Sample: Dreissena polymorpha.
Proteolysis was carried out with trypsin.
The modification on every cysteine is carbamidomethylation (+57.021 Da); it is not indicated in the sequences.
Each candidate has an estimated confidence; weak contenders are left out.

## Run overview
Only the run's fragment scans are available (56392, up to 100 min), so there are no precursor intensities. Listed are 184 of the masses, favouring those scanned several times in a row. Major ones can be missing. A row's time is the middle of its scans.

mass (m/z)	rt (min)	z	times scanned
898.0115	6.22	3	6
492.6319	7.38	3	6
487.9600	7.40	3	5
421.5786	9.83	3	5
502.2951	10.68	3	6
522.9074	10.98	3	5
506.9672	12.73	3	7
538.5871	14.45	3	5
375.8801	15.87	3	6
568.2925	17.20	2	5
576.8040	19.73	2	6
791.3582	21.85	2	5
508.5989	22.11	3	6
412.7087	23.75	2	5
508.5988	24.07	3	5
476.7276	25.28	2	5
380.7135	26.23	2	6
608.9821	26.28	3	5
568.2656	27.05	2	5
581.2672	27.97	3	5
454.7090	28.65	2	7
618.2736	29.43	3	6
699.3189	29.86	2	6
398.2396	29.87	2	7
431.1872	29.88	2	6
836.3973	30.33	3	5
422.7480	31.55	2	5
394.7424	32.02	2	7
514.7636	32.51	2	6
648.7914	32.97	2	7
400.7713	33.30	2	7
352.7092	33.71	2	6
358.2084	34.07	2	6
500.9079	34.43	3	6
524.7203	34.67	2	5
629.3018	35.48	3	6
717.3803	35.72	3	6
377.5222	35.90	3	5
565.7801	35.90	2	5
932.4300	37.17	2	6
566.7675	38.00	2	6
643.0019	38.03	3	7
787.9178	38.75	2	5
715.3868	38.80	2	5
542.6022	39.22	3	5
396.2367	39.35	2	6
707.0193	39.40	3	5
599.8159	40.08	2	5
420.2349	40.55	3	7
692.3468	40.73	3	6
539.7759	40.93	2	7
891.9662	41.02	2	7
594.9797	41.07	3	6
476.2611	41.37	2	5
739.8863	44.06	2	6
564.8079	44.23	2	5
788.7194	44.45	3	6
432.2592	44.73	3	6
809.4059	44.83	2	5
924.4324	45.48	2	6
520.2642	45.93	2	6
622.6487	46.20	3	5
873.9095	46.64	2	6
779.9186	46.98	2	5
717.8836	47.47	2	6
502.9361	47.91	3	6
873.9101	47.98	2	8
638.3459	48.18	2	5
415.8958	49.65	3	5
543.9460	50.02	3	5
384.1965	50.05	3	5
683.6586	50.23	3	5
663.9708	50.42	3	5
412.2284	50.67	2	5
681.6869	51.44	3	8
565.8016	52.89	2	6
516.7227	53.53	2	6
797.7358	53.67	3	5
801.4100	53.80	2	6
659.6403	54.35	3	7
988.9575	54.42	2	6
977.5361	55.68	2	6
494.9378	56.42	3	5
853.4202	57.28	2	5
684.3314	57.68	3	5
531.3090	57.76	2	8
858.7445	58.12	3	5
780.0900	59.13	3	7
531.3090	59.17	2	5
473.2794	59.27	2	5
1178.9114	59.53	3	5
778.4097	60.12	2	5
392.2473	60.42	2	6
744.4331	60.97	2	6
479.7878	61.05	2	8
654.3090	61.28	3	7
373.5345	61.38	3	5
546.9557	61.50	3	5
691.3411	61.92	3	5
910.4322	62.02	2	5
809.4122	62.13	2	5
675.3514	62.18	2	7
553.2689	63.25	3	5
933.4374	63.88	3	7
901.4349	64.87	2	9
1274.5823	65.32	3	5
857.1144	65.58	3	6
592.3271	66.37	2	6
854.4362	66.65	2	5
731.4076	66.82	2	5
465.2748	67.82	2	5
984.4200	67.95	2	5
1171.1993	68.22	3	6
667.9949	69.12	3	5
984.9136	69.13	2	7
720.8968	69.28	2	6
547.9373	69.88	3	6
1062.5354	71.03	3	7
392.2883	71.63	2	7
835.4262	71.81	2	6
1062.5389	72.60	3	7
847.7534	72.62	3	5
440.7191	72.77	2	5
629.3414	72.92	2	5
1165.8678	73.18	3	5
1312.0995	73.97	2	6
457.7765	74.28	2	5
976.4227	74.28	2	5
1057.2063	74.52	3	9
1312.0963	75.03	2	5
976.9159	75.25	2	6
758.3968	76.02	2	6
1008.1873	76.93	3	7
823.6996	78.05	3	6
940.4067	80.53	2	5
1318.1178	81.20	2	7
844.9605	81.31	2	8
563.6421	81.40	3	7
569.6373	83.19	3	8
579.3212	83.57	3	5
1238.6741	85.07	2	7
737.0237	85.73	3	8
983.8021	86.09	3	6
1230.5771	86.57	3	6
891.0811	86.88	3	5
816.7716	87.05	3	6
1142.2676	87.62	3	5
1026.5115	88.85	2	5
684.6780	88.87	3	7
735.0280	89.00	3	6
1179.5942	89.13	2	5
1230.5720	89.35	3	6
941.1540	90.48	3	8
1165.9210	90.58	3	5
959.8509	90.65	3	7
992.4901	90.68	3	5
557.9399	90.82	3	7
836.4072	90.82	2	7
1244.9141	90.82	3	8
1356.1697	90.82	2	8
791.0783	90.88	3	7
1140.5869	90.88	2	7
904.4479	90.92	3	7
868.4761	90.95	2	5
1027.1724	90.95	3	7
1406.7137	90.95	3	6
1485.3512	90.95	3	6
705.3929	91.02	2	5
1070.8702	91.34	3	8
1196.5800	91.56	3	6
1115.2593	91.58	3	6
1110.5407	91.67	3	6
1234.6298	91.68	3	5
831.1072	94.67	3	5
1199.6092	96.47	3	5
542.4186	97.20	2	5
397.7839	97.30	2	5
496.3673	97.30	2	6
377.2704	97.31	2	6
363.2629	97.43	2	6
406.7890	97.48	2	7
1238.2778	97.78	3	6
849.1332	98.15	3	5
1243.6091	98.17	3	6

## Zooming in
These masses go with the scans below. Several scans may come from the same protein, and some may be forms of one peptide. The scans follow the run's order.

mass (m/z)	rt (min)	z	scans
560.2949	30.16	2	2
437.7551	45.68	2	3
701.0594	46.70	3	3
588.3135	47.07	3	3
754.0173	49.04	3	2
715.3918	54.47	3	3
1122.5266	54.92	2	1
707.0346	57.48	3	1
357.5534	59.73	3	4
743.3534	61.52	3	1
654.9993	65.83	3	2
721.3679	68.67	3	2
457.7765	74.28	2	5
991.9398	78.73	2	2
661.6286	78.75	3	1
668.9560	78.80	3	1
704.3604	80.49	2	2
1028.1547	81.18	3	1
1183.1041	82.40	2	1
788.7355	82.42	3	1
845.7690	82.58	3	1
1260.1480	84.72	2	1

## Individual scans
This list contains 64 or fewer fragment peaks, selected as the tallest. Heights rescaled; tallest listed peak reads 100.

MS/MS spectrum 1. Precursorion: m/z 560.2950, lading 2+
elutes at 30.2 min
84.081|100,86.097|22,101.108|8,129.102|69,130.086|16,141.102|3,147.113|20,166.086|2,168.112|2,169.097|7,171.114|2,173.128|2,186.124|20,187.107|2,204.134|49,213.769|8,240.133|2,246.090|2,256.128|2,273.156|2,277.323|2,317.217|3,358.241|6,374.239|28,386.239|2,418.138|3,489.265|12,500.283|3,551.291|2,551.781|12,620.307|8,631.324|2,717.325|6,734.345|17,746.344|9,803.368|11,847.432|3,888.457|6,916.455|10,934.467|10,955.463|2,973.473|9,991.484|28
Fragment ions:
84.081 → imm(K-17)
86.097 → imm(L/I)
101.108 → a1
129.102 → y1-18
130.086 → y1-17
147.113 → y1
168.112 → b2-18
169.097 → b2-17
171.114 → internal GL
186.124 → b2
187.107 → y2-17
204.134 → y2
246.090 → internal NM
256.128 → b3-17
273.156 → b3
317.217 → y3
358.241 → a4
374.239 → y4
386.239 → b4
418.138 → internal NMDG
489.265 → y5
500.283 → b5
551.291 → precursor-18^2
551.781 → precursor-17^2
620.307 → y6
631.324 → b6
717.325 → y7-17
734.345 → y7
746.344 → b7
803.368 → b8
847.432 → y8
888.457 → a9
916.455 → b9
934.467 → y9
955.463 → b10-18
973.473 → b10
991.484 → y10
Possible identities:
1) KGSINMDGLGK (near certain, 99%)
Source protein: phosphoenolpyruvate carboxykinase (GTP) (DPMN_174514, A0A9D4E6I1)

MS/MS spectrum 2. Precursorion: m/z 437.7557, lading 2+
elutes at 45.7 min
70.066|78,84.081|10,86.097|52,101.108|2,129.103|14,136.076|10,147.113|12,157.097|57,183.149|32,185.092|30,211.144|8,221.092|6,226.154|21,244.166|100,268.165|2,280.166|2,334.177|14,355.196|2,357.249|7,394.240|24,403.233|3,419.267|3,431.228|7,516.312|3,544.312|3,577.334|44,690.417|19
Fragment ions:
70.066 → imm(P)
84.081 → imm(K-17)
86.097 → imm(L/I)
101.108 → imm(K)
129.103 → y1-18
136.076 → imm(Y)
147.113 → y1
157.097 → a2
183.149 → internal PI-28
185.092 → b2
211.144 → internal PI
221.092 → internal GY
226.154 → y2-18
244.166 → y2
268.165 → internal PIG
280.166 → b3-18
334.177 → internal IGY
355.196 → b4
357.249 → y3
394.240 → y7^2
431.228 → internal PIGY
544.312 → internal PIGYL
577.334 → y5
690.417 → y6
Possible identities:
1) SPIGYLPK (near certain, 99%)
Source protein: phosphoenolpyruvate carboxykinase (GTP) (DPMN_174514, A0A9D4E6I1)

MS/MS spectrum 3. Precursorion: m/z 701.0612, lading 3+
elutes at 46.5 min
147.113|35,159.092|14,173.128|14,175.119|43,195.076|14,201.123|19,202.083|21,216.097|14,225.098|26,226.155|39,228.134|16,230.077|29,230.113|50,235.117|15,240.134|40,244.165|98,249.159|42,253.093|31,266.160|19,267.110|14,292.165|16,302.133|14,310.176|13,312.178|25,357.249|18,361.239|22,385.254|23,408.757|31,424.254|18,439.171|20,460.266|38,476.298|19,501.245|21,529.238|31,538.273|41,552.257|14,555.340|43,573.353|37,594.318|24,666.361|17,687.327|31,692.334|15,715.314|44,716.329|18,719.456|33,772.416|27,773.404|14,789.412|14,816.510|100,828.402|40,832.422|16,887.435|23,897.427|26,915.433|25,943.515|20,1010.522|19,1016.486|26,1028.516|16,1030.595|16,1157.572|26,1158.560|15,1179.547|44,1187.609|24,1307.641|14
Fragment ions:
147.113 → y1
159.092 → imm(W)
226.155 → y2-18
244.165 → y2
249.159 → a2
357.249 → y3
408.757 → y7^2
439.171 → internal DHW
460.266 → internal KPPH
476.298 → internal PHKL
501.245 → a4
529.238 → b4
552.257 → internal LDHW
573.353 → internal PPHKL
687.327 → a5
715.314 → b5
719.456 → y6
816.510 → y7
828.402 → b6
897.427 → b7-18
915.433 → b7
1028.516 → b8
1157.572 → b9
Possible identities:
1) YLDHWLSLEKPPHKLPK (near certain, 99%)
Source protein: phosphoenolpyruvate carboxykinase (GTP) (DPMN_174514, A0A9D4E6I1)
Further peaks fit a co-eluting peptide: TQVTAEYKYEDGACVPLR (3+, m/z 700.67): y1 175.119, b2 230.113, y3 385.254, y7 772.416, y8 887.435, y9 1016.486, y10 1179.547, y11 1307.641

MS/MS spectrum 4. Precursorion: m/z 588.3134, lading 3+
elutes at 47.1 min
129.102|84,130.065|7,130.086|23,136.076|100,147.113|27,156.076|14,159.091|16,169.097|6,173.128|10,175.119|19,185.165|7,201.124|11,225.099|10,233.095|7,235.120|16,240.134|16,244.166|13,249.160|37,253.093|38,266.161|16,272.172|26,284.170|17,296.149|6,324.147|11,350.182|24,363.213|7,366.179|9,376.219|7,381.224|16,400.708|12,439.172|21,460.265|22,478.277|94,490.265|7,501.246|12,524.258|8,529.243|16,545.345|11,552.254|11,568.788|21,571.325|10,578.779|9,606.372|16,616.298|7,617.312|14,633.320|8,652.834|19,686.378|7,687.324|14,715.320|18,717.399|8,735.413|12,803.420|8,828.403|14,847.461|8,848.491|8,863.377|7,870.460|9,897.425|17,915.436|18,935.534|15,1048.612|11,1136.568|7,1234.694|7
Relative to scan 3, the neutral mass is about 338.24 Da lighter. Recurring here: that scan's b4, b5, b6, b7 and y1. Shifted by that mass: that scan's y7 to 478.277 (y4 here).
Fragment ions:
129.102 → y1-18
130.086 → y1-17
136.076 → imm(Y)
147.113 → y1
159.091 → imm(W)
173.128 → internal LS-28
201.124 → internal LS
225.099 → internal DH-28
235.120 → internal PH
249.160 → a2
253.093 → internal DH
266.161 → y2-18
284.170 → y2
296.149 → internal HW-28
324.147 → internal HW
363.213 → y3-18
366.179 → internal LDH
381.224 → y3
439.172 → internal DHW
460.265 → y4-18
478.277 → y4
501.246 → a4
524.258 → internal HWLS
529.243 → b4
552.254 → internal LDHW
606.372 → y5
686.378 → y11^2
687.324 → a5
715.320 → b5
717.399 → y6-18
735.413 → y6
828.403 → b6
848.491 → y7
897.425 → b7-18
915.436 → b7
935.534 → y8
1048.612 → y9
1234.694 → y10
Possible identities:
1) YLDHWLSLEKPPHK (near certain, 99%)
Source protein: phosphoenolpyruvate carboxykinase (GTP) (DPMN_174514, A0A9D4E6I1)

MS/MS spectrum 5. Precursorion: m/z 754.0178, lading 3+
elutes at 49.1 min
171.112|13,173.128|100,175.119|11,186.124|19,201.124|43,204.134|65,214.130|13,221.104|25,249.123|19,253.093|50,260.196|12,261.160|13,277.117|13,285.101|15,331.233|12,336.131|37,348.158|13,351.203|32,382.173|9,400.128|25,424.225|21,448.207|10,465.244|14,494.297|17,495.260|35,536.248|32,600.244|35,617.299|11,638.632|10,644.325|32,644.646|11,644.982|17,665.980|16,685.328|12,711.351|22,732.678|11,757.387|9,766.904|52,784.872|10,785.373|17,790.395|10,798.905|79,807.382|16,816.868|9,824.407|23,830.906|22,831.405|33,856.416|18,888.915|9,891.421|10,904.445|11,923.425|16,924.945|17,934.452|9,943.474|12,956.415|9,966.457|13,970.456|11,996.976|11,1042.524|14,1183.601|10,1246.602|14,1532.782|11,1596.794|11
Fragment ions:
173.128 → a2
186.124 → y2-18
201.124 → b2
204.134 → y2
348.158 → b3
351.203 → y3
400.128 → internal M[+15.9949]HD
465.244 → y4
536.248 → b5-64
600.244 → b5
685.328 → y6
732.678 → precursor-64^3
816.868 → b14^2
830.906 → y14^2
831.405 → y14^2 13C
1042.524 → y9
Possible identities:
1) SIM[+15.9949]HDPM[+31.9898]AMRPFLGYNFGK (toss-up, 45%)
2) SIM[+15.9949]HDPMAM[+31.9898]RPFLGYNFGK (toss-up, 45%)
3) something else (long shot, 10%)
The fragments leave the site open.
Source protein: phosphoenolpyruvate carboxykinase (GTP) (DPMN_174514, A0A9D4E6I1)

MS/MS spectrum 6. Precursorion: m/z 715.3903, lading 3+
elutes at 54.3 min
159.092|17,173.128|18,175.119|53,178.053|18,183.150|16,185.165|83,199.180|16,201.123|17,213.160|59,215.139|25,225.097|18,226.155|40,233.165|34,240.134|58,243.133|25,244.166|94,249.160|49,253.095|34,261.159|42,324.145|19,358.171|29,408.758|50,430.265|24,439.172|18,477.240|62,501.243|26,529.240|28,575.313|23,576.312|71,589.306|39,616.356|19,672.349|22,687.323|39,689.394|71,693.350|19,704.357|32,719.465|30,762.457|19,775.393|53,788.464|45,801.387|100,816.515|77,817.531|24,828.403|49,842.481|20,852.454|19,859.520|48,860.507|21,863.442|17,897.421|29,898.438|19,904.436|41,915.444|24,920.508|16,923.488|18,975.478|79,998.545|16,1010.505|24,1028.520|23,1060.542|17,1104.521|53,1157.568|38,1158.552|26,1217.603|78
Against scan 3, this peptide measures about 42.99 Da heavier. Recurring here: that scan's b4, b6, b7, b8, b9 and y2. Moved by the same mass: that scan's y6 to 762.457.
Fragment ions:
159.092 → imm(W)
226.155 → y2-18
244.166 → y2
249.160 → a2
430.265 → y7^2
439.172 → internal DHW
501.243 → a4
529.240 → b4
616.356 → internal PPHK[+43.0058]L
762.457 → y6
828.403 → b6
842.481 → y7-17
859.520 → y7
897.421 → b7-18
915.444 → b7
1010.505 → b8-18
1028.520 → b8
1157.568 → b9
Possible identities:
1) YLDHWLSLEKPPHK[+43.0058]LPK (likely, 65%)
2) YLDHWLSLEK[+43.0058]PPHKLPK (long shot, 20%)
3) something else (long shot, 15%)
The fragments leave the site open.
Source protein: phosphoenolpyruvate carboxykinase (GTP) (DPMN_174514, A0A9D4E6I1)

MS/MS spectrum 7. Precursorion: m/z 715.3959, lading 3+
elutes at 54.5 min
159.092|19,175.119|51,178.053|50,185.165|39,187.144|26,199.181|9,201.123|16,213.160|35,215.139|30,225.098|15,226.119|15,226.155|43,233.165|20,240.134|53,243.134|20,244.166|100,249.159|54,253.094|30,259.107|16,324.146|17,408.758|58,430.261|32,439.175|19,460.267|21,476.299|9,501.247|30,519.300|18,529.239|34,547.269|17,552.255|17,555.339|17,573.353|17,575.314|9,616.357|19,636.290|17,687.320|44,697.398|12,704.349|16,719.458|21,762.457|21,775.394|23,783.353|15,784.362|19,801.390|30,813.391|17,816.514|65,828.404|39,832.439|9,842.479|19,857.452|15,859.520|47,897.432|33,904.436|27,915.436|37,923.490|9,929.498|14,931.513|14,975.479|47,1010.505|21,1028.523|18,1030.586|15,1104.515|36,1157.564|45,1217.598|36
Compared with scan 3, this peptide measures about 43.00 Da heavier. The peaks in common include scan 3's b4, b6, b7, b8, b9 and y2. Shifted by that mass, divided by the ion's charge: that scan's y6 to 762.457, y7 to 859.520, y7^2 to 430.261.
Fragment ions:
159.092 → imm(W)
226.155 → y2-18
244.166 → y2
249.159 → a2
430.261 → y7^2
439.175 → internal DHW
460.267 → internal KPPH
501.247 → a4
519.300 → internal PHK[+43.0058]L
529.239 → b4
552.255 → internal LDHW
616.357 → internal PPHK[+43.0058]L
762.457 → y6
828.404 → b6
859.520 → y7
897.432 → b7-18
915.436 → b7
1010.505 → b8-18
1028.523 → b8
1157.564 → b9
Possible identities:
1) YLDHWLSLEKPPHK[+43.0058]LPK (toss-up, 55%)
2) YLDHWLSLEK[+43.0058]PPHKLPK (long shot, 30%)
3) something else (long shot, 15%)
The fragments leave the site open.
Source protein: phosphoenolpyruvate carboxykinase (GTP) (DPMN_174514, A0A9D4E6I1)

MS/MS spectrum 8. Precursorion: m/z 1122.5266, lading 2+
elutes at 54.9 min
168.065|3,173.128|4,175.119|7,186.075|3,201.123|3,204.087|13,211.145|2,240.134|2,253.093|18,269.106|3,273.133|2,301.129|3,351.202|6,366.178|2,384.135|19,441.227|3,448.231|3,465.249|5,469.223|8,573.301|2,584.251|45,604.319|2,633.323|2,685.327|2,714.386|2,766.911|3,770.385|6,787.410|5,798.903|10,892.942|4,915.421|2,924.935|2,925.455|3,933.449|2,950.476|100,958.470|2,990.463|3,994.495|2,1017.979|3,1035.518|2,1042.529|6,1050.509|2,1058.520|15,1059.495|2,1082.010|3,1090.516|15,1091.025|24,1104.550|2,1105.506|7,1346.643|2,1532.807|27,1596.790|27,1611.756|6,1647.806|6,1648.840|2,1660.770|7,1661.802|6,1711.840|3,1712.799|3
Fragment ions:
173.128 → a2
201.123 → b2
351.202 → y3
441.227 → a4
465.249 → y4
469.223 → b4
584.251 → b5
685.327 → y6
1042.529 → y9
1090.516 → precursor-64^2
1091.025 → precursor-64^2 13C
1596.790 → y14-64
1660.770 → y14
Possible identities:
1) SIMHDPM[+15.9949]AM[+15.9949]RPFLGYNFGK (very likely, 90%)
Source protein: phosphoenolpyruvate carboxykinase (GTP) (DPMN_174514, A0A9D4E6I1)

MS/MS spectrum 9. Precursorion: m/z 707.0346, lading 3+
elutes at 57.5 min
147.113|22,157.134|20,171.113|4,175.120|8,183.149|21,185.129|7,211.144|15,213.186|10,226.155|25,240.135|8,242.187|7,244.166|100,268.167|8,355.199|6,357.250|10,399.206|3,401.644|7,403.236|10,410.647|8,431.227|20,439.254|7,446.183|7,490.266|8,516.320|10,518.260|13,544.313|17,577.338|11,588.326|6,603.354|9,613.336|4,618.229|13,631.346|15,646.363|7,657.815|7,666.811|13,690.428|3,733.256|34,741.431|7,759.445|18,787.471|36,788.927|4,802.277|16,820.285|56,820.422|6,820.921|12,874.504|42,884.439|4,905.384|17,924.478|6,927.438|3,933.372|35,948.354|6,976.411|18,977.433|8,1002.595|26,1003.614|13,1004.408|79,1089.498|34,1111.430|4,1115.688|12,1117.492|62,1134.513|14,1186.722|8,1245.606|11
Relative to scan 2, this peptide measures about 1244.59 Da heavier. The peaks in common include scan 2's y1, y2, y3, y5 and y6.
Fragment ions:
147.113 → y1
157.134 → internal IA-28
171.113 → internal IG
183.149 → internal PI-28
185.129 → internal IA
211.144 → internal PI
226.155 → y2-18
242.187 → internal IK
244.166 → y2
268.167 → internal PIG
355.199 → internal SPIG
357.250 → y3
401.644 → b7-18^2
410.647 → b7^2
431.227 → internal PIGY
446.183 → b3
544.313 → internal PIGYL
577.338 → y5
618.229 → b5
657.815 → b12-18^2
666.811 → b12^2
690.428 → y6
733.256 → b6
787.471 → y7
802.277 → b7-18
820.285 → b7
874.504 → y8
905.384 → a8
933.372 → b8
976.411 → a9
1002.595 → y9
1004.408 → b9
1089.498 → a10
1115.688 → y10
1117.492 → b10
1186.722 → y11
Possible identities:
1) RCEGDDSIAIKSPIGYLPK (near certain, 99%)
Source protein: phosphoenolpyruvate carboxykinase (GTP) (DPMN_174514, A0A9D4E6I1)

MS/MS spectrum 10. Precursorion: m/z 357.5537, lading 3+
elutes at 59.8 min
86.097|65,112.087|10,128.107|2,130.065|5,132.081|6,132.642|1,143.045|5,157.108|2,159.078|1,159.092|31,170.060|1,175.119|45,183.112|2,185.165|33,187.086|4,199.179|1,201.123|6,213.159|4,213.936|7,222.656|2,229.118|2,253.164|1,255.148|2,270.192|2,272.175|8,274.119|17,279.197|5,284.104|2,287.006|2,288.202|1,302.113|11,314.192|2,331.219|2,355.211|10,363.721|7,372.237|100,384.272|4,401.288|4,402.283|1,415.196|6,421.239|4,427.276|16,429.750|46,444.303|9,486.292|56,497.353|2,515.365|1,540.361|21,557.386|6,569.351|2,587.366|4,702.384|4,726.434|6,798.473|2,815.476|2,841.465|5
Fragment ions:
86.097 → imm(L/I)
112.087 → imm(R-17)
157.108 → y1-18
159.092 → imm(W)
175.119 → y1
185.165 → a2
201.123 → internal LD-28
213.159 → b2
222.656 → y3^2
229.118 → internal LD
270.192 → internal IR
274.119 → internal DW-28
279.197 → y4^2
302.113 → internal DW
314.192 → y2-17
331.219 → y2
363.721 → y5-17^2
372.237 → y5^2
415.196 → internal LDW
421.239 → y6-17^2
427.276 → y3-17
429.750 → y6^2
444.303 → y3
486.292 → y7^2
540.361 → y4-17
557.386 → y4
569.351 → internal WIIR
726.434 → y5-17
841.465 → y6-17
Possible identities:
1) VLDWIIRR (near certain, 99%)
Source protein: phosphoenolpyruvate carboxykinase (GTP) (DPMN_174514, A0A9D4E6I1)

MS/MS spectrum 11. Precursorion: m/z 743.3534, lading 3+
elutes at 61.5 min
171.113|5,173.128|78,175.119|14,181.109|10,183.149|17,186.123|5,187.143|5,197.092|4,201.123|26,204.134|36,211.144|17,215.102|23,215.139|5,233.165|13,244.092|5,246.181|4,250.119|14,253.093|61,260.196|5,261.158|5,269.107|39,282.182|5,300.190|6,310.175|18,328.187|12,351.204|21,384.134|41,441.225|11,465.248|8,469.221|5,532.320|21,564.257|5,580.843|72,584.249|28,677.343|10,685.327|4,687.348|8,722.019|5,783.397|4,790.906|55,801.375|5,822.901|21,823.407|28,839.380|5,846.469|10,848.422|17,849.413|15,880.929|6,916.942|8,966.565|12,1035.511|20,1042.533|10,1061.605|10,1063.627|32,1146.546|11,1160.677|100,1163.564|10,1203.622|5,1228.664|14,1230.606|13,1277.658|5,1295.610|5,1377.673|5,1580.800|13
Fragment ions:
173.128 → a2
186.123 → y2-18
201.123 → b2
204.134 → y2
351.204 → y3
384.134 → internal MHD
441.225 → a4
465.248 → y4
469.221 → b4
584.249 → b5
685.327 → y6
722.019 → precursor-64^3
790.906 → y14-64^2
822.901 → y14^2
823.407 → y14^2 13C
1042.533 → y9
1580.800 → y14-64
Possible identities:
1) SIMHDPM[+15.9949]AMRPFLGYNFGK (toss-up, 50%)
2) SIMHDPMAM[+15.9949]RPFLGYNFGK (toss-up, 40%)
The fragments leave the site open.
Source protein: phosphoenolpyruvate carboxykinase (GTP) (DPMN_174514, A0A9D4E6I1)

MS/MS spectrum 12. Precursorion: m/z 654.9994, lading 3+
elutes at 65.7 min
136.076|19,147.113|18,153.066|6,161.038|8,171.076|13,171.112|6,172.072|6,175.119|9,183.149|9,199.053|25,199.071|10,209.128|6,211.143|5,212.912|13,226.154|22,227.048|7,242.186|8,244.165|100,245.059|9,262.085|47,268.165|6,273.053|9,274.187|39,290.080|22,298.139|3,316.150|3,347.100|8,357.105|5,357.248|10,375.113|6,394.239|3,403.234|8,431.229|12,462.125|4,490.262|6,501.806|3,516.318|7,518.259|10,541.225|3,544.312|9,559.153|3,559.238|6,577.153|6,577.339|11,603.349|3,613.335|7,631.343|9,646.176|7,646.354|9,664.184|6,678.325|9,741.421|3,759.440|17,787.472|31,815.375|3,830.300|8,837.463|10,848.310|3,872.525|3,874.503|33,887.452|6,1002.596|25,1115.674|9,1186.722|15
Against scan 9, the neutral mass is about 156.11 Da lighter. Shared peaks include that scan's y2, y3, y5, y7, y8, y9, y10 and y11. Shifted by that mass: scan 9's b3 to 290.080 (b2 here), b5 to 462.125 (b4 here), b6 to 577.153 (b5 here), b7 to 664.184 (b6 here), b9 to 848.310 (b8 here).
Fragment ions:
136.076 → imm(Y)
147.113 → y1
171.112 → internal IG
183.149 → internal PI-28
211.143 → internal PI
226.154 → y2-18
242.186 → internal IK
244.165 → y2
262.085 → a2
268.165 → internal PIG
290.080 → b2
298.139 → internal DSI-18
316.150 → internal DSI
347.100 → b3
357.248 → y3
375.113 → internal GDDS
394.239 → y7^2
431.229 → internal PIGY
462.125 → b4
501.806 → y9^2
544.312 → internal PIGYL
559.153 → b5-18
577.153 → b5
577.339 → y5
646.176 → b6-18
664.184 → b6
787.472 → y7
830.300 → b8-18
837.463 → y16^2
848.310 → b8
874.503 → y8
1002.596 → y9
1115.674 → y10
1186.722 → y11
Possible identities:
1) CEGDDSIAIKSPIGYLPK (near certain, 99%)
Source protein: phosphoenolpyruvate carboxykinase (GTP) (DPMN_174514, A0A9D4E6I1)

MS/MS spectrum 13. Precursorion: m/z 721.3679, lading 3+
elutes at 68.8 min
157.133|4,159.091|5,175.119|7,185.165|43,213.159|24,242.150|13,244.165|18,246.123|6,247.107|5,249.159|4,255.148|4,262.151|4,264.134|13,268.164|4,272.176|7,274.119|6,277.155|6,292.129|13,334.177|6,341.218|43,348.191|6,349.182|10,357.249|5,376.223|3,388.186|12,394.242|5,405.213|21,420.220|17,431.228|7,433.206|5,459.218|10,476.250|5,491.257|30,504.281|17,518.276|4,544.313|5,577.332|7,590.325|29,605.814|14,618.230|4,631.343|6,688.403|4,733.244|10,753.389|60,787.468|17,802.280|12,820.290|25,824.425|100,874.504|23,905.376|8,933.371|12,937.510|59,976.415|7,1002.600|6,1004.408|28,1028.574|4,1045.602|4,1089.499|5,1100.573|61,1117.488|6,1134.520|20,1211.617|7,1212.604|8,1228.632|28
Relative to scan 9, the neutral mass is about 43.00 Da heavier. Shared peaks include scan 9's b8, b9, b10, y2, y3, y5, y7 and y8. Moved by the same mass: that scan's y9 to 1045.602.
Fragment ions:
244.165 → y2
357.249 → y3
394.242 → y7^2
577.332 → y5
618.230 → b5
787.468 → y7
802.280 → b7-18
820.290 → b7
874.504 → y8
905.376 → a8
933.371 → b8
976.415 → a9
1004.408 → b9
1028.574 → y9-17
1045.602 → y9
1089.499 → a10
1117.488 → b10
Possible identities:
1) RCEGDDSIAIK[+43.0058]SPIGYLPK (very likely, 90%)
Source protein: phosphoenolpyruvate carboxykinase (GTP) (DPMN_174514, A0A9D4E6I1)

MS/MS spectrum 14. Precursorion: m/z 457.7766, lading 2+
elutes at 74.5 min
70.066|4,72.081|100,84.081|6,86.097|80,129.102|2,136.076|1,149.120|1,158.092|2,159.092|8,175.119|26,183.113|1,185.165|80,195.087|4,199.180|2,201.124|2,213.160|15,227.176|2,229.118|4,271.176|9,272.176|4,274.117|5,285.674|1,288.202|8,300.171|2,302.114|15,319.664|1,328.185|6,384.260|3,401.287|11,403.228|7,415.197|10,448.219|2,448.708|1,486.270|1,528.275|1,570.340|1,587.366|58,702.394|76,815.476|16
Against scan 10, the neutral mass is about 156.10 Da lighter. Shared peaks include scan 10's b2 and y1. Moved by the same mass: that scan's y3 to 288.202 (y2 here), y4 to 401.287 (y3 here).
Fragment ions:
72.081 → imm(V)
86.097 → imm(L/I)
158.092 → y1-17
159.092 → imm(W)
175.119 → y1
185.165 → a2
199.180 → internal II-28
201.124 → internal LD-28
213.160 → b2
227.176 → internal II
229.118 → internal LD
271.176 → y2-17
272.176 → internal WI-28
274.117 → internal DW-28
285.674 → y4-17^2
288.202 → y2
300.171 → internal WI
302.114 → internal DW
328.185 → b3
384.260 → y3-17
401.287 → y3
415.197 → internal LDW
570.340 → y4-17
587.366 → y4
702.394 → y5
815.476 → y6
Possible identities:
1) VLDWIIR (near certain, 99%)
Source protein: phosphoenolpyruvate carboxykinase (GTP) (DPMN_174514, A0A9D4E6I1)

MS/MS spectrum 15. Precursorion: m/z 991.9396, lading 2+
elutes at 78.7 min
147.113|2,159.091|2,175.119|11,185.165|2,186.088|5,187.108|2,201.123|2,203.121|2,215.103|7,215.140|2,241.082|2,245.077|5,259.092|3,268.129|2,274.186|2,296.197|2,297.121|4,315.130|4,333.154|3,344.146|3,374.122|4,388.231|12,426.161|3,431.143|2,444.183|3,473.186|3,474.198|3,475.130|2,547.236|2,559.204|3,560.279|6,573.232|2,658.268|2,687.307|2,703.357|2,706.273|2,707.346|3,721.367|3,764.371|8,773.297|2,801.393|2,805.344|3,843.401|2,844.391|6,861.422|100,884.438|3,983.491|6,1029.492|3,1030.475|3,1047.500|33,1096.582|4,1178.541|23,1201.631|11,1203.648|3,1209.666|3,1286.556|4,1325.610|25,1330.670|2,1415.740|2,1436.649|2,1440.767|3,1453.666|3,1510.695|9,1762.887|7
Fragment ions:
159.091 → imm(W)
175.119 → y1
186.088 → internal GQ
187.108 → a2
215.103 → b2
241.082 → internal EE-18
245.077 → internal DE
259.092 → internal EE
274.186 → y2
297.121 → internal EGQ-18
315.130 → internal EGQ
333.154 → internal GQF
344.146 → b3
374.122 → internal DEE
388.231 → y3
431.143 → internal DEEG
473.186 → b4
474.198 → internal PGFGD
560.279 → y5
658.268 → b6
707.346 → y6
764.371 → y7
805.344 → b7
844.391 → y8-17
861.422 → y8
1029.492 → y9-18
1030.475 → y9-17
1047.500 → y9
1178.541 → y10
1325.610 → y11
1436.649 → y12-17
1453.666 → y12
1510.695 → y13
Possible identities:
1) VDEEGQFMWPGFGDNVR (near certain, 99%)
Source protein: phosphoenolpyruvate carboxykinase (GTP) (DPMN_174514, A0A9D4E6I1)
Further peaks fit a co-eluting peptide: HQLSPGTYVIIPSTFEPNQQGEFLLR (3+, m/z 991.18): b7 721.367, b9 983.491, b10 1096.582, y10 1201.631, b11 1209.666, y11 1330.670, y15 1762.887

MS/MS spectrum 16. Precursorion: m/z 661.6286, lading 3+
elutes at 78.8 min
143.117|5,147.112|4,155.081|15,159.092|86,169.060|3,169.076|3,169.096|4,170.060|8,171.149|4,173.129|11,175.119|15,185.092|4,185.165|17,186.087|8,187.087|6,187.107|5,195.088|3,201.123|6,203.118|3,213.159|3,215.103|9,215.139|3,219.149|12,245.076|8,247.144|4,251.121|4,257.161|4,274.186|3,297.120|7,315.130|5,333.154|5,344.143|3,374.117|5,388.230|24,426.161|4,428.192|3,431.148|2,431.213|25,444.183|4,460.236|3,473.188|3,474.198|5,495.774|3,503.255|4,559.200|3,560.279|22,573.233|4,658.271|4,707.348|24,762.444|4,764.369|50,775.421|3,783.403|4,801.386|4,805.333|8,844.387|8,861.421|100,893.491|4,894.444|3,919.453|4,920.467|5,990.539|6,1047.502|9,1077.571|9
Same neutral mass as scan 15, at another charge and at about the same time. Shared peaks include scan 15's y1, y2, y3, y5, y6, y7, y8 and y9.
Fragment ions:
155.081 → internal PG
159.092 → imm(W)
175.119 → y1
186.087 → internal GQ
187.107 → a2
215.103 → b2
245.076 → internal DE
257.161 → y2-17
274.186 → y2
297.120 → internal EGQ-18
315.130 → internal EGQ
333.154 → internal GQF
344.143 → b3
374.117 → internal DEE
388.230 → y3
431.213 → y8^2
473.188 → b4
474.198 → internal PGFGD
503.255 → y4
560.279 → y5
658.271 → b6
707.348 → y6
764.369 → y7
805.333 → b7
844.387 → y8-17
861.421 → y8
1047.502 → y9
Possible identities:
1) VDEEGQFMWPGFGDNVR (near certain, 99%)
Source protein: phosphoenolpyruvate carboxykinase (GTP) (DPMN_174514, A0A9D4E6I1)

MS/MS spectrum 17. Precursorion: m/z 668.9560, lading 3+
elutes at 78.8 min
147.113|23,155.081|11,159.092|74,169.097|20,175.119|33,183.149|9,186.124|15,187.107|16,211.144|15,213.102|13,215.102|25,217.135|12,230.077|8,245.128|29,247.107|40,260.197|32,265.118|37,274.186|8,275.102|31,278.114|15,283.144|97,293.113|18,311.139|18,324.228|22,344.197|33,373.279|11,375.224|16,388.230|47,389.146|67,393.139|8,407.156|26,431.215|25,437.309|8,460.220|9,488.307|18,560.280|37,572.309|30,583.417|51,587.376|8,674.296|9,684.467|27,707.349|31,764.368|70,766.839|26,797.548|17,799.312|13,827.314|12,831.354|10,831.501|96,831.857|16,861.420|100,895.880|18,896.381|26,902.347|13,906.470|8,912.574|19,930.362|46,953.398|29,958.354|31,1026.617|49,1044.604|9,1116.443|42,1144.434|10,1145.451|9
Fragment ions: nothing assigned
Possible identities: no reliable match

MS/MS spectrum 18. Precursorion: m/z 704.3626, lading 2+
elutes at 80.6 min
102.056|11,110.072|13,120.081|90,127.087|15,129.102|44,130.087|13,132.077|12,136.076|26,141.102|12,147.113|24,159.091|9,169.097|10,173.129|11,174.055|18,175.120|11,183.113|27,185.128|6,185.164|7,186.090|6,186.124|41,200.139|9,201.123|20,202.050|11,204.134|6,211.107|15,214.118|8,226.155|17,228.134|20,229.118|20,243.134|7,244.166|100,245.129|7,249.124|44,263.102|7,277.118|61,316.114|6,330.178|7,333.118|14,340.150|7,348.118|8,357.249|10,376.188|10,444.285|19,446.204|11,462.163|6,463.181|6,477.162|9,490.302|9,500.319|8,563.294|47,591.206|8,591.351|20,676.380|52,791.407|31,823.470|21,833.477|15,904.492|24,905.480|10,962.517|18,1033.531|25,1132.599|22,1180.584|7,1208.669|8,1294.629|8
Fragment ions:
102.056 → imm(E)
120.081 → imm(F)
129.102 → y1-18
130.087 → y1-17
147.113 → y1
159.091 → imm(W)
200.139 → a2
211.107 → b2-17
226.155 → y2-18
228.134 → b2
244.166 → y2
357.249 → y3
444.285 → y4
446.204 → b3
462.163 → internal NW[+31.9898]E
477.162 → internal W[+31.9898]EE
591.206 → internal NW[+31.9898]EE
591.351 → y5
833.477 → y7
962.517 → y8
1180.584 → y9
1294.629 → y10
Possible identities:
1) INW[+31.9898]EELFSLPK (very likely, 90%)
Source protein: phosphoenolpyruvate carboxykinase (GTP) (DPMN_174514, A0A9D4E6I1)

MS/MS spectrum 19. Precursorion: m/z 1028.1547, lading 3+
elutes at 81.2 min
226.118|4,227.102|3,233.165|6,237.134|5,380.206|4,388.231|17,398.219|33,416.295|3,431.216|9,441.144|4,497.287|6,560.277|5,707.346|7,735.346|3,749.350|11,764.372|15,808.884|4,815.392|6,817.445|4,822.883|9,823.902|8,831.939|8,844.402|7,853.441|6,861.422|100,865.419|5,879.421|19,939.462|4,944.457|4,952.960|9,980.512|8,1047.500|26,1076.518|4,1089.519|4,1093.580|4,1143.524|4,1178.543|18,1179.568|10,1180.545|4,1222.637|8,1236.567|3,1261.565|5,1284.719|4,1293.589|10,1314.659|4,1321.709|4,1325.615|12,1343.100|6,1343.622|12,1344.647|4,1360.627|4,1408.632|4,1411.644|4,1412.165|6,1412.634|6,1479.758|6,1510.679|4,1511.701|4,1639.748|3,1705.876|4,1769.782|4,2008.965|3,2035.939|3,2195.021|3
Relative to scan 15, the neutral mass is about 1099.58 Da heavier. Shared peaks include scan 15's y5, y6, y7, y8, y9, y10, y11 and y13. Moved by the same mass: scan 15's b2 to 1314.659 (b10 here).
Fragment ions:
233.165 → a2
237.134 → internal HV
380.206 → b3-18
388.231 → y3
398.219 → b3
431.216 → y8^2
497.287 → b4
560.277 → y5
707.346 → y6
764.372 → y7
815.392 → b13^2
844.402 → y8-17
861.422 → y8
879.421 → b14^2
944.457 → b15-17^2
952.960 → b15^2
1047.500 → y9
1143.524 → y19^2
1178.543 → y10
1179.568 → b19-18^2
1236.567 → y20^2
1293.589 → y21^2
1314.659 → b10
1325.615 → y11
1343.100 → y22^2
1411.644 → y23^2
1510.679 → y13
1639.748 → y14
2035.939 → b16
Possible identities:
1) IFHVNWFRVDEEGQFMWPGFGDNVR (near certain, 99%)
Source protein: phosphoenolpyruvate carboxykinase (GTP) (DPMN_174514, A0A9D4E6I1)

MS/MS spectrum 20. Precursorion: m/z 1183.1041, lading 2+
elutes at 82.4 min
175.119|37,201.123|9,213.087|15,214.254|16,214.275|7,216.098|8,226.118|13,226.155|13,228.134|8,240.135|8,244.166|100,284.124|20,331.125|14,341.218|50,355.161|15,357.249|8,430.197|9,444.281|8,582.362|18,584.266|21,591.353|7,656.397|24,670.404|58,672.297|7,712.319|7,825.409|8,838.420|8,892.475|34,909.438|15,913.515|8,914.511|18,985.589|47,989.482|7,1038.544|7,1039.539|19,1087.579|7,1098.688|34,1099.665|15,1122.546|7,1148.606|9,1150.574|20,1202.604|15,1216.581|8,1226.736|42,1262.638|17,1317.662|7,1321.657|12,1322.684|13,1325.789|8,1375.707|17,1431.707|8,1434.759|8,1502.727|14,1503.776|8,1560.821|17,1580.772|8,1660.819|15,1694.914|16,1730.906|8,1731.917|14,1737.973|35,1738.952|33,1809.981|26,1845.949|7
Fragment ions:
226.155 → y2-18
228.134 → internal GLG
240.135 → b3-18
244.166 → y2
355.161 → b4-17
357.249 → y3
444.281 → y4
591.353 → y5
989.482 → b10
1148.606 → y9
1216.581 → b12
1262.638 → y10
1375.707 → y11
1560.821 → y13
1845.949 → y16
Possible identities:
1) GSINM[+15.9949]DGLGKINWEELFSLPK as its M+1 isotope (very likely, 90%)
Source protein: phosphoenolpyruvate carboxykinase (GTP) (DPMN_174514, A0A9D4E6I1)

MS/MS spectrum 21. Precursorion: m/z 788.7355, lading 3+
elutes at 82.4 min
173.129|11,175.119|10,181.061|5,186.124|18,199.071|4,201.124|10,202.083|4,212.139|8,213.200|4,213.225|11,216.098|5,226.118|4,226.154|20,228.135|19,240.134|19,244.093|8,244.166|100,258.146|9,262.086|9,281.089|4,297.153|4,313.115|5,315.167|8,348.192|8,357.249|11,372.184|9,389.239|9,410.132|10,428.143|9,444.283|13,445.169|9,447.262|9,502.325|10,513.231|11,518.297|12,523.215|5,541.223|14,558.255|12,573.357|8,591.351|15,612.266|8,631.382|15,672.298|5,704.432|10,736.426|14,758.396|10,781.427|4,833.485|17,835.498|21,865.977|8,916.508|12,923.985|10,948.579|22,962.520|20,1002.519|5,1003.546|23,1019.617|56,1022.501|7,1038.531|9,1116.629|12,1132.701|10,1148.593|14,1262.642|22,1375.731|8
Compared with scan 18, this peptide measures about 956.47 Da heavier. Recurring here: scan 18's y2, y3, y4, y5, y7 and y8.
Fragment ions:
226.154 → y2-18
228.135 → internal GLG
240.134 → b3-18
244.166 → y2
258.146 → b3
297.153 → internal SIN-18
315.167 → internal SIN
348.192 → internal LFS
357.249 → y3
372.184 → b4
444.283 → y4
445.169 → internal WEE
558.255 → internal WEEL
591.351 → y5
704.432 → y6
833.485 → y7
865.977 → y15^2
962.520 → y8
1148.593 → y9
1262.642 → y10
1375.731 → y11
Possible identities:
1) GSINM[+15.9949]DGLGKINWEELFSLPK (near certain, 99%)
Source protein: phosphoenolpyruvate carboxykinase (GTP) (DPMN_174514, A0A9D4E6I1)

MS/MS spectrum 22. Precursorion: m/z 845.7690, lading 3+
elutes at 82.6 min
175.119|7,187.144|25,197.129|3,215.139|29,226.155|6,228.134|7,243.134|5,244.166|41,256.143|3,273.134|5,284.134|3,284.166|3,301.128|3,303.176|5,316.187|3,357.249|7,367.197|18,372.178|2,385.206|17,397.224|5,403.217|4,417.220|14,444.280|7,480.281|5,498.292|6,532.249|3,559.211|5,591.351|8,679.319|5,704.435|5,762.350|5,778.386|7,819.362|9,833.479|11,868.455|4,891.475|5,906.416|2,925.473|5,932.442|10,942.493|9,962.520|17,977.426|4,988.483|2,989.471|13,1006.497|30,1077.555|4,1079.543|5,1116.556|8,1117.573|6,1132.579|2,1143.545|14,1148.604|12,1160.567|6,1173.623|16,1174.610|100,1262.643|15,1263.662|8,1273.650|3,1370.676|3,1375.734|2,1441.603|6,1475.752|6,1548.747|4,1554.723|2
Against scan 21, this peptide measures about 171.10 Da heavier. The peaks in common include scan 21's y4, y5, y6, y7, y8, y9, y10 and y11.
Fragment ions:
226.155 → y2-18
228.134 → internal GLG
244.166 → y2
357.249 → y3
372.178 → internal EEL
444.280 → y4
559.211 → internal NWEE
591.351 → y5
704.435 → y6
762.350 → b7
778.386 → b14-18^2
819.362 → b8
833.479 → y7
868.455 → b9-64
925.473 → b10-64
932.442 → b9
962.520 → y8
989.471 → b10
1132.579 → a11
1143.545 → b11-17
1148.604 → y9
1160.567 → b11
1262.643 → y10
1273.650 → b12
1370.676 → b13-17
1375.734 → y11
Possible identities:
1) KGSINM[+15.9949]DGLGK[+43.0058]INWEELFSLPK (very likely, 90%)
Source protein: phosphoenolpyruvate carboxykinase (GTP) (DPMN_174514, A0A9D4E6I1)

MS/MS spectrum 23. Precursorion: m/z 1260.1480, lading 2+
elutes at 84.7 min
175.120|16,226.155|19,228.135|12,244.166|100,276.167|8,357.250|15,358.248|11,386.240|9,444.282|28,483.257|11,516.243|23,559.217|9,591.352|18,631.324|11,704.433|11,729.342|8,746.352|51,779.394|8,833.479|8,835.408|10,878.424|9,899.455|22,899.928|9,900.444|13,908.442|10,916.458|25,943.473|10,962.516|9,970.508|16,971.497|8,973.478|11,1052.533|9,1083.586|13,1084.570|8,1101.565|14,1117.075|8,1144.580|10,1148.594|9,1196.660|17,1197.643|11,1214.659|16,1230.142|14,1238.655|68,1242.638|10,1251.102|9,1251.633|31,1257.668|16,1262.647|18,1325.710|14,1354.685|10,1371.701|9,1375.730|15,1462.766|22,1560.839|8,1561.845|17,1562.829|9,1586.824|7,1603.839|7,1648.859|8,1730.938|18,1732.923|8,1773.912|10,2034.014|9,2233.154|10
Compared with scan 22, the neutral mass is about 16.00 Da lighter. Recurring here: scan 22's y4, y5, y6, y7, y8, y9, y10 and y11. Moved by the same mass: that scan's b7 to 746.352, b9 to 916.458, b10 to 973.478, b11 to 1144.580, b12 to 1257.668.
Fragment ions:
226.155 → y2-18
228.135 → internal IN
244.166 → y2
357.250 → y3
358.248 → a4
386.240 → b4
444.282 → y4
483.257 → b5-17
559.217 → internal NWEE
591.352 → y5
631.324 → b6
704.433 → y6
746.352 → b7
779.394 → b14^2
833.479 → y7
835.408 → b15-17^2
899.928 → b16-17^2
908.442 → b16^2
916.458 → b9
962.516 → y8
973.478 → b10
1144.580 → b11
1148.594 → y9
1251.633 → precursor-17^2
1257.668 → b12
1262.647 → y10
1354.685 → b13-17
1371.701 → b13
1375.730 → y11
1586.824 → y13-17
1603.839 → y13
Possible identities:
1) KGSINMDGLGK[+43.0058]INWEELFSLPK (very likely, 90%)
Source protein: phosphoenolpyruvate carboxykinase (GTP) (DPMN_174514, A0A9D4E6I1)

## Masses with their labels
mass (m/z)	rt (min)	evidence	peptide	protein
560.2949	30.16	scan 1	KGSINMDGLGK	phosphoenolpyruvate carboxykinase (GTP) (A0A9D4E6I1)
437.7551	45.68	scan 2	SPIGYLPK	phosphoenolpyruvate carboxykinase (GTP) (A0A9D4E6I1)
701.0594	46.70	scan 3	YLDHWLSLEKPPHKLPK	phosphoenolpyruvate carboxykinase (GTP) (A0A9D4E6I1)
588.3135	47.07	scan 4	YLDHWLSLEKPPHK	phosphoenolpyruvate carboxykinase (GTP) (A0A9D4E6I1)
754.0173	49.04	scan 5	SIM[+15.9949]HDPM[+31.9898]AMRPFLGYNFGK (site uncertain)	phosphoenolpyruvate carboxykinase (GTP) (A0A9D4E6I1)
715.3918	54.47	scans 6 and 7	YLDHWLSLEKPPHK[+43.0058]LPK (site uncertain)	phosphoenolpyruvate carboxykinase (GTP) (A0A9D4E6I1)
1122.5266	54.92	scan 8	SIMHDPM[+15.9949]AM[+15.9949]RPFLGYNFGK	phosphoenolpyruvate carboxykinase (GTP) (A0A9D4E6I1)
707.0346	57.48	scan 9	RCEGDDSIAIKSPIGYLPK	phosphoenolpyruvate carboxykinase (GTP) (A0A9D4E6I1)
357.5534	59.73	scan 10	VLDWIIRR	phosphoenolpyruvate carboxykinase (GTP) (A0A9D4E6I1)
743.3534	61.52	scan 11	SIMHDPM[+15.9949]AMRPFLGYNFGK (site uncertain)	phosphoenolpyruvate carboxykinase (GTP) (A0A9D4E6I1)
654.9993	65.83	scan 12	CEGDDSIAIKSPIGYLPK	phosphoenolpyruvate carboxykinase (GTP) (A0A9D4E6I1)
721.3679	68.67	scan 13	RCEGDDSIAIK[+43.0058]SPIGYLPK	phosphoenolpyruvate carboxykinase (GTP) (A0A9D4E6I1)
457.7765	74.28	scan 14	VLDWIIR	phosphoenolpyruvate carboxykinase (GTP) (A0A9D4E6I1)
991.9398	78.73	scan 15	VDEEGQFMWPGFGDNVR	phosphoenolpyruvate carboxykinase (GTP) (A0A9D4E6I1)
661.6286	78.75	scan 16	VDEEGQFMWPGFGDNVR	phosphoenolpyruvate carboxykinase (GTP) (A0A9D4E6I1)
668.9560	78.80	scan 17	unknown	-
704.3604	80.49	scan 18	INW[+31.9898]EELFSLPK	phosphoenolpyruvate carboxykinase (GTP) (A0A9D4E6I1)
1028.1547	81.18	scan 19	IFHVNWFRVDEEGQFMWPGFGDNVR	phosphoenolpyruvate carboxykinase (GTP) (A0A9D4E6I1)
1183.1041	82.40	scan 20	GSINM[+15.9949]DGLGKINWEELFSLPK as its M+1 isotope	phosphoenolpyruvate carboxykinase (GTP) (A0A9D4E6I1)
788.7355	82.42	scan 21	GSINM[+15.9949]DGLGKINWEELFSLPK	phosphoenolpyruvate carboxykinase (GTP) (A0A9D4E6I1)
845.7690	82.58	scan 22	KGSINM[+15.9949]DGLGK[+43.0058]INWEELFSLPK	phosphoenolpyruvate carboxykinase (GTP) (A0A9D4E6I1)
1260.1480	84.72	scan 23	KGSINMDGLGK[+43.0058]INWEELFSLPK	phosphoenolpyruvate carboxykinase (GTP) (A0A9D4E6I1)

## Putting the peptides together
- Scans 1, 2, 3, 4, 5, 6, 7, 8, 9, 10, 11, 12, 13, 14, 15, 16, 18, 19, 20, 21, 22 and 23: 14 peptides of phosphoenolpyruvate carboxykinase (GTP) (DPMN_174514, A0A9D4E6I1). These scans cover residues 495-603 of its 650 residues.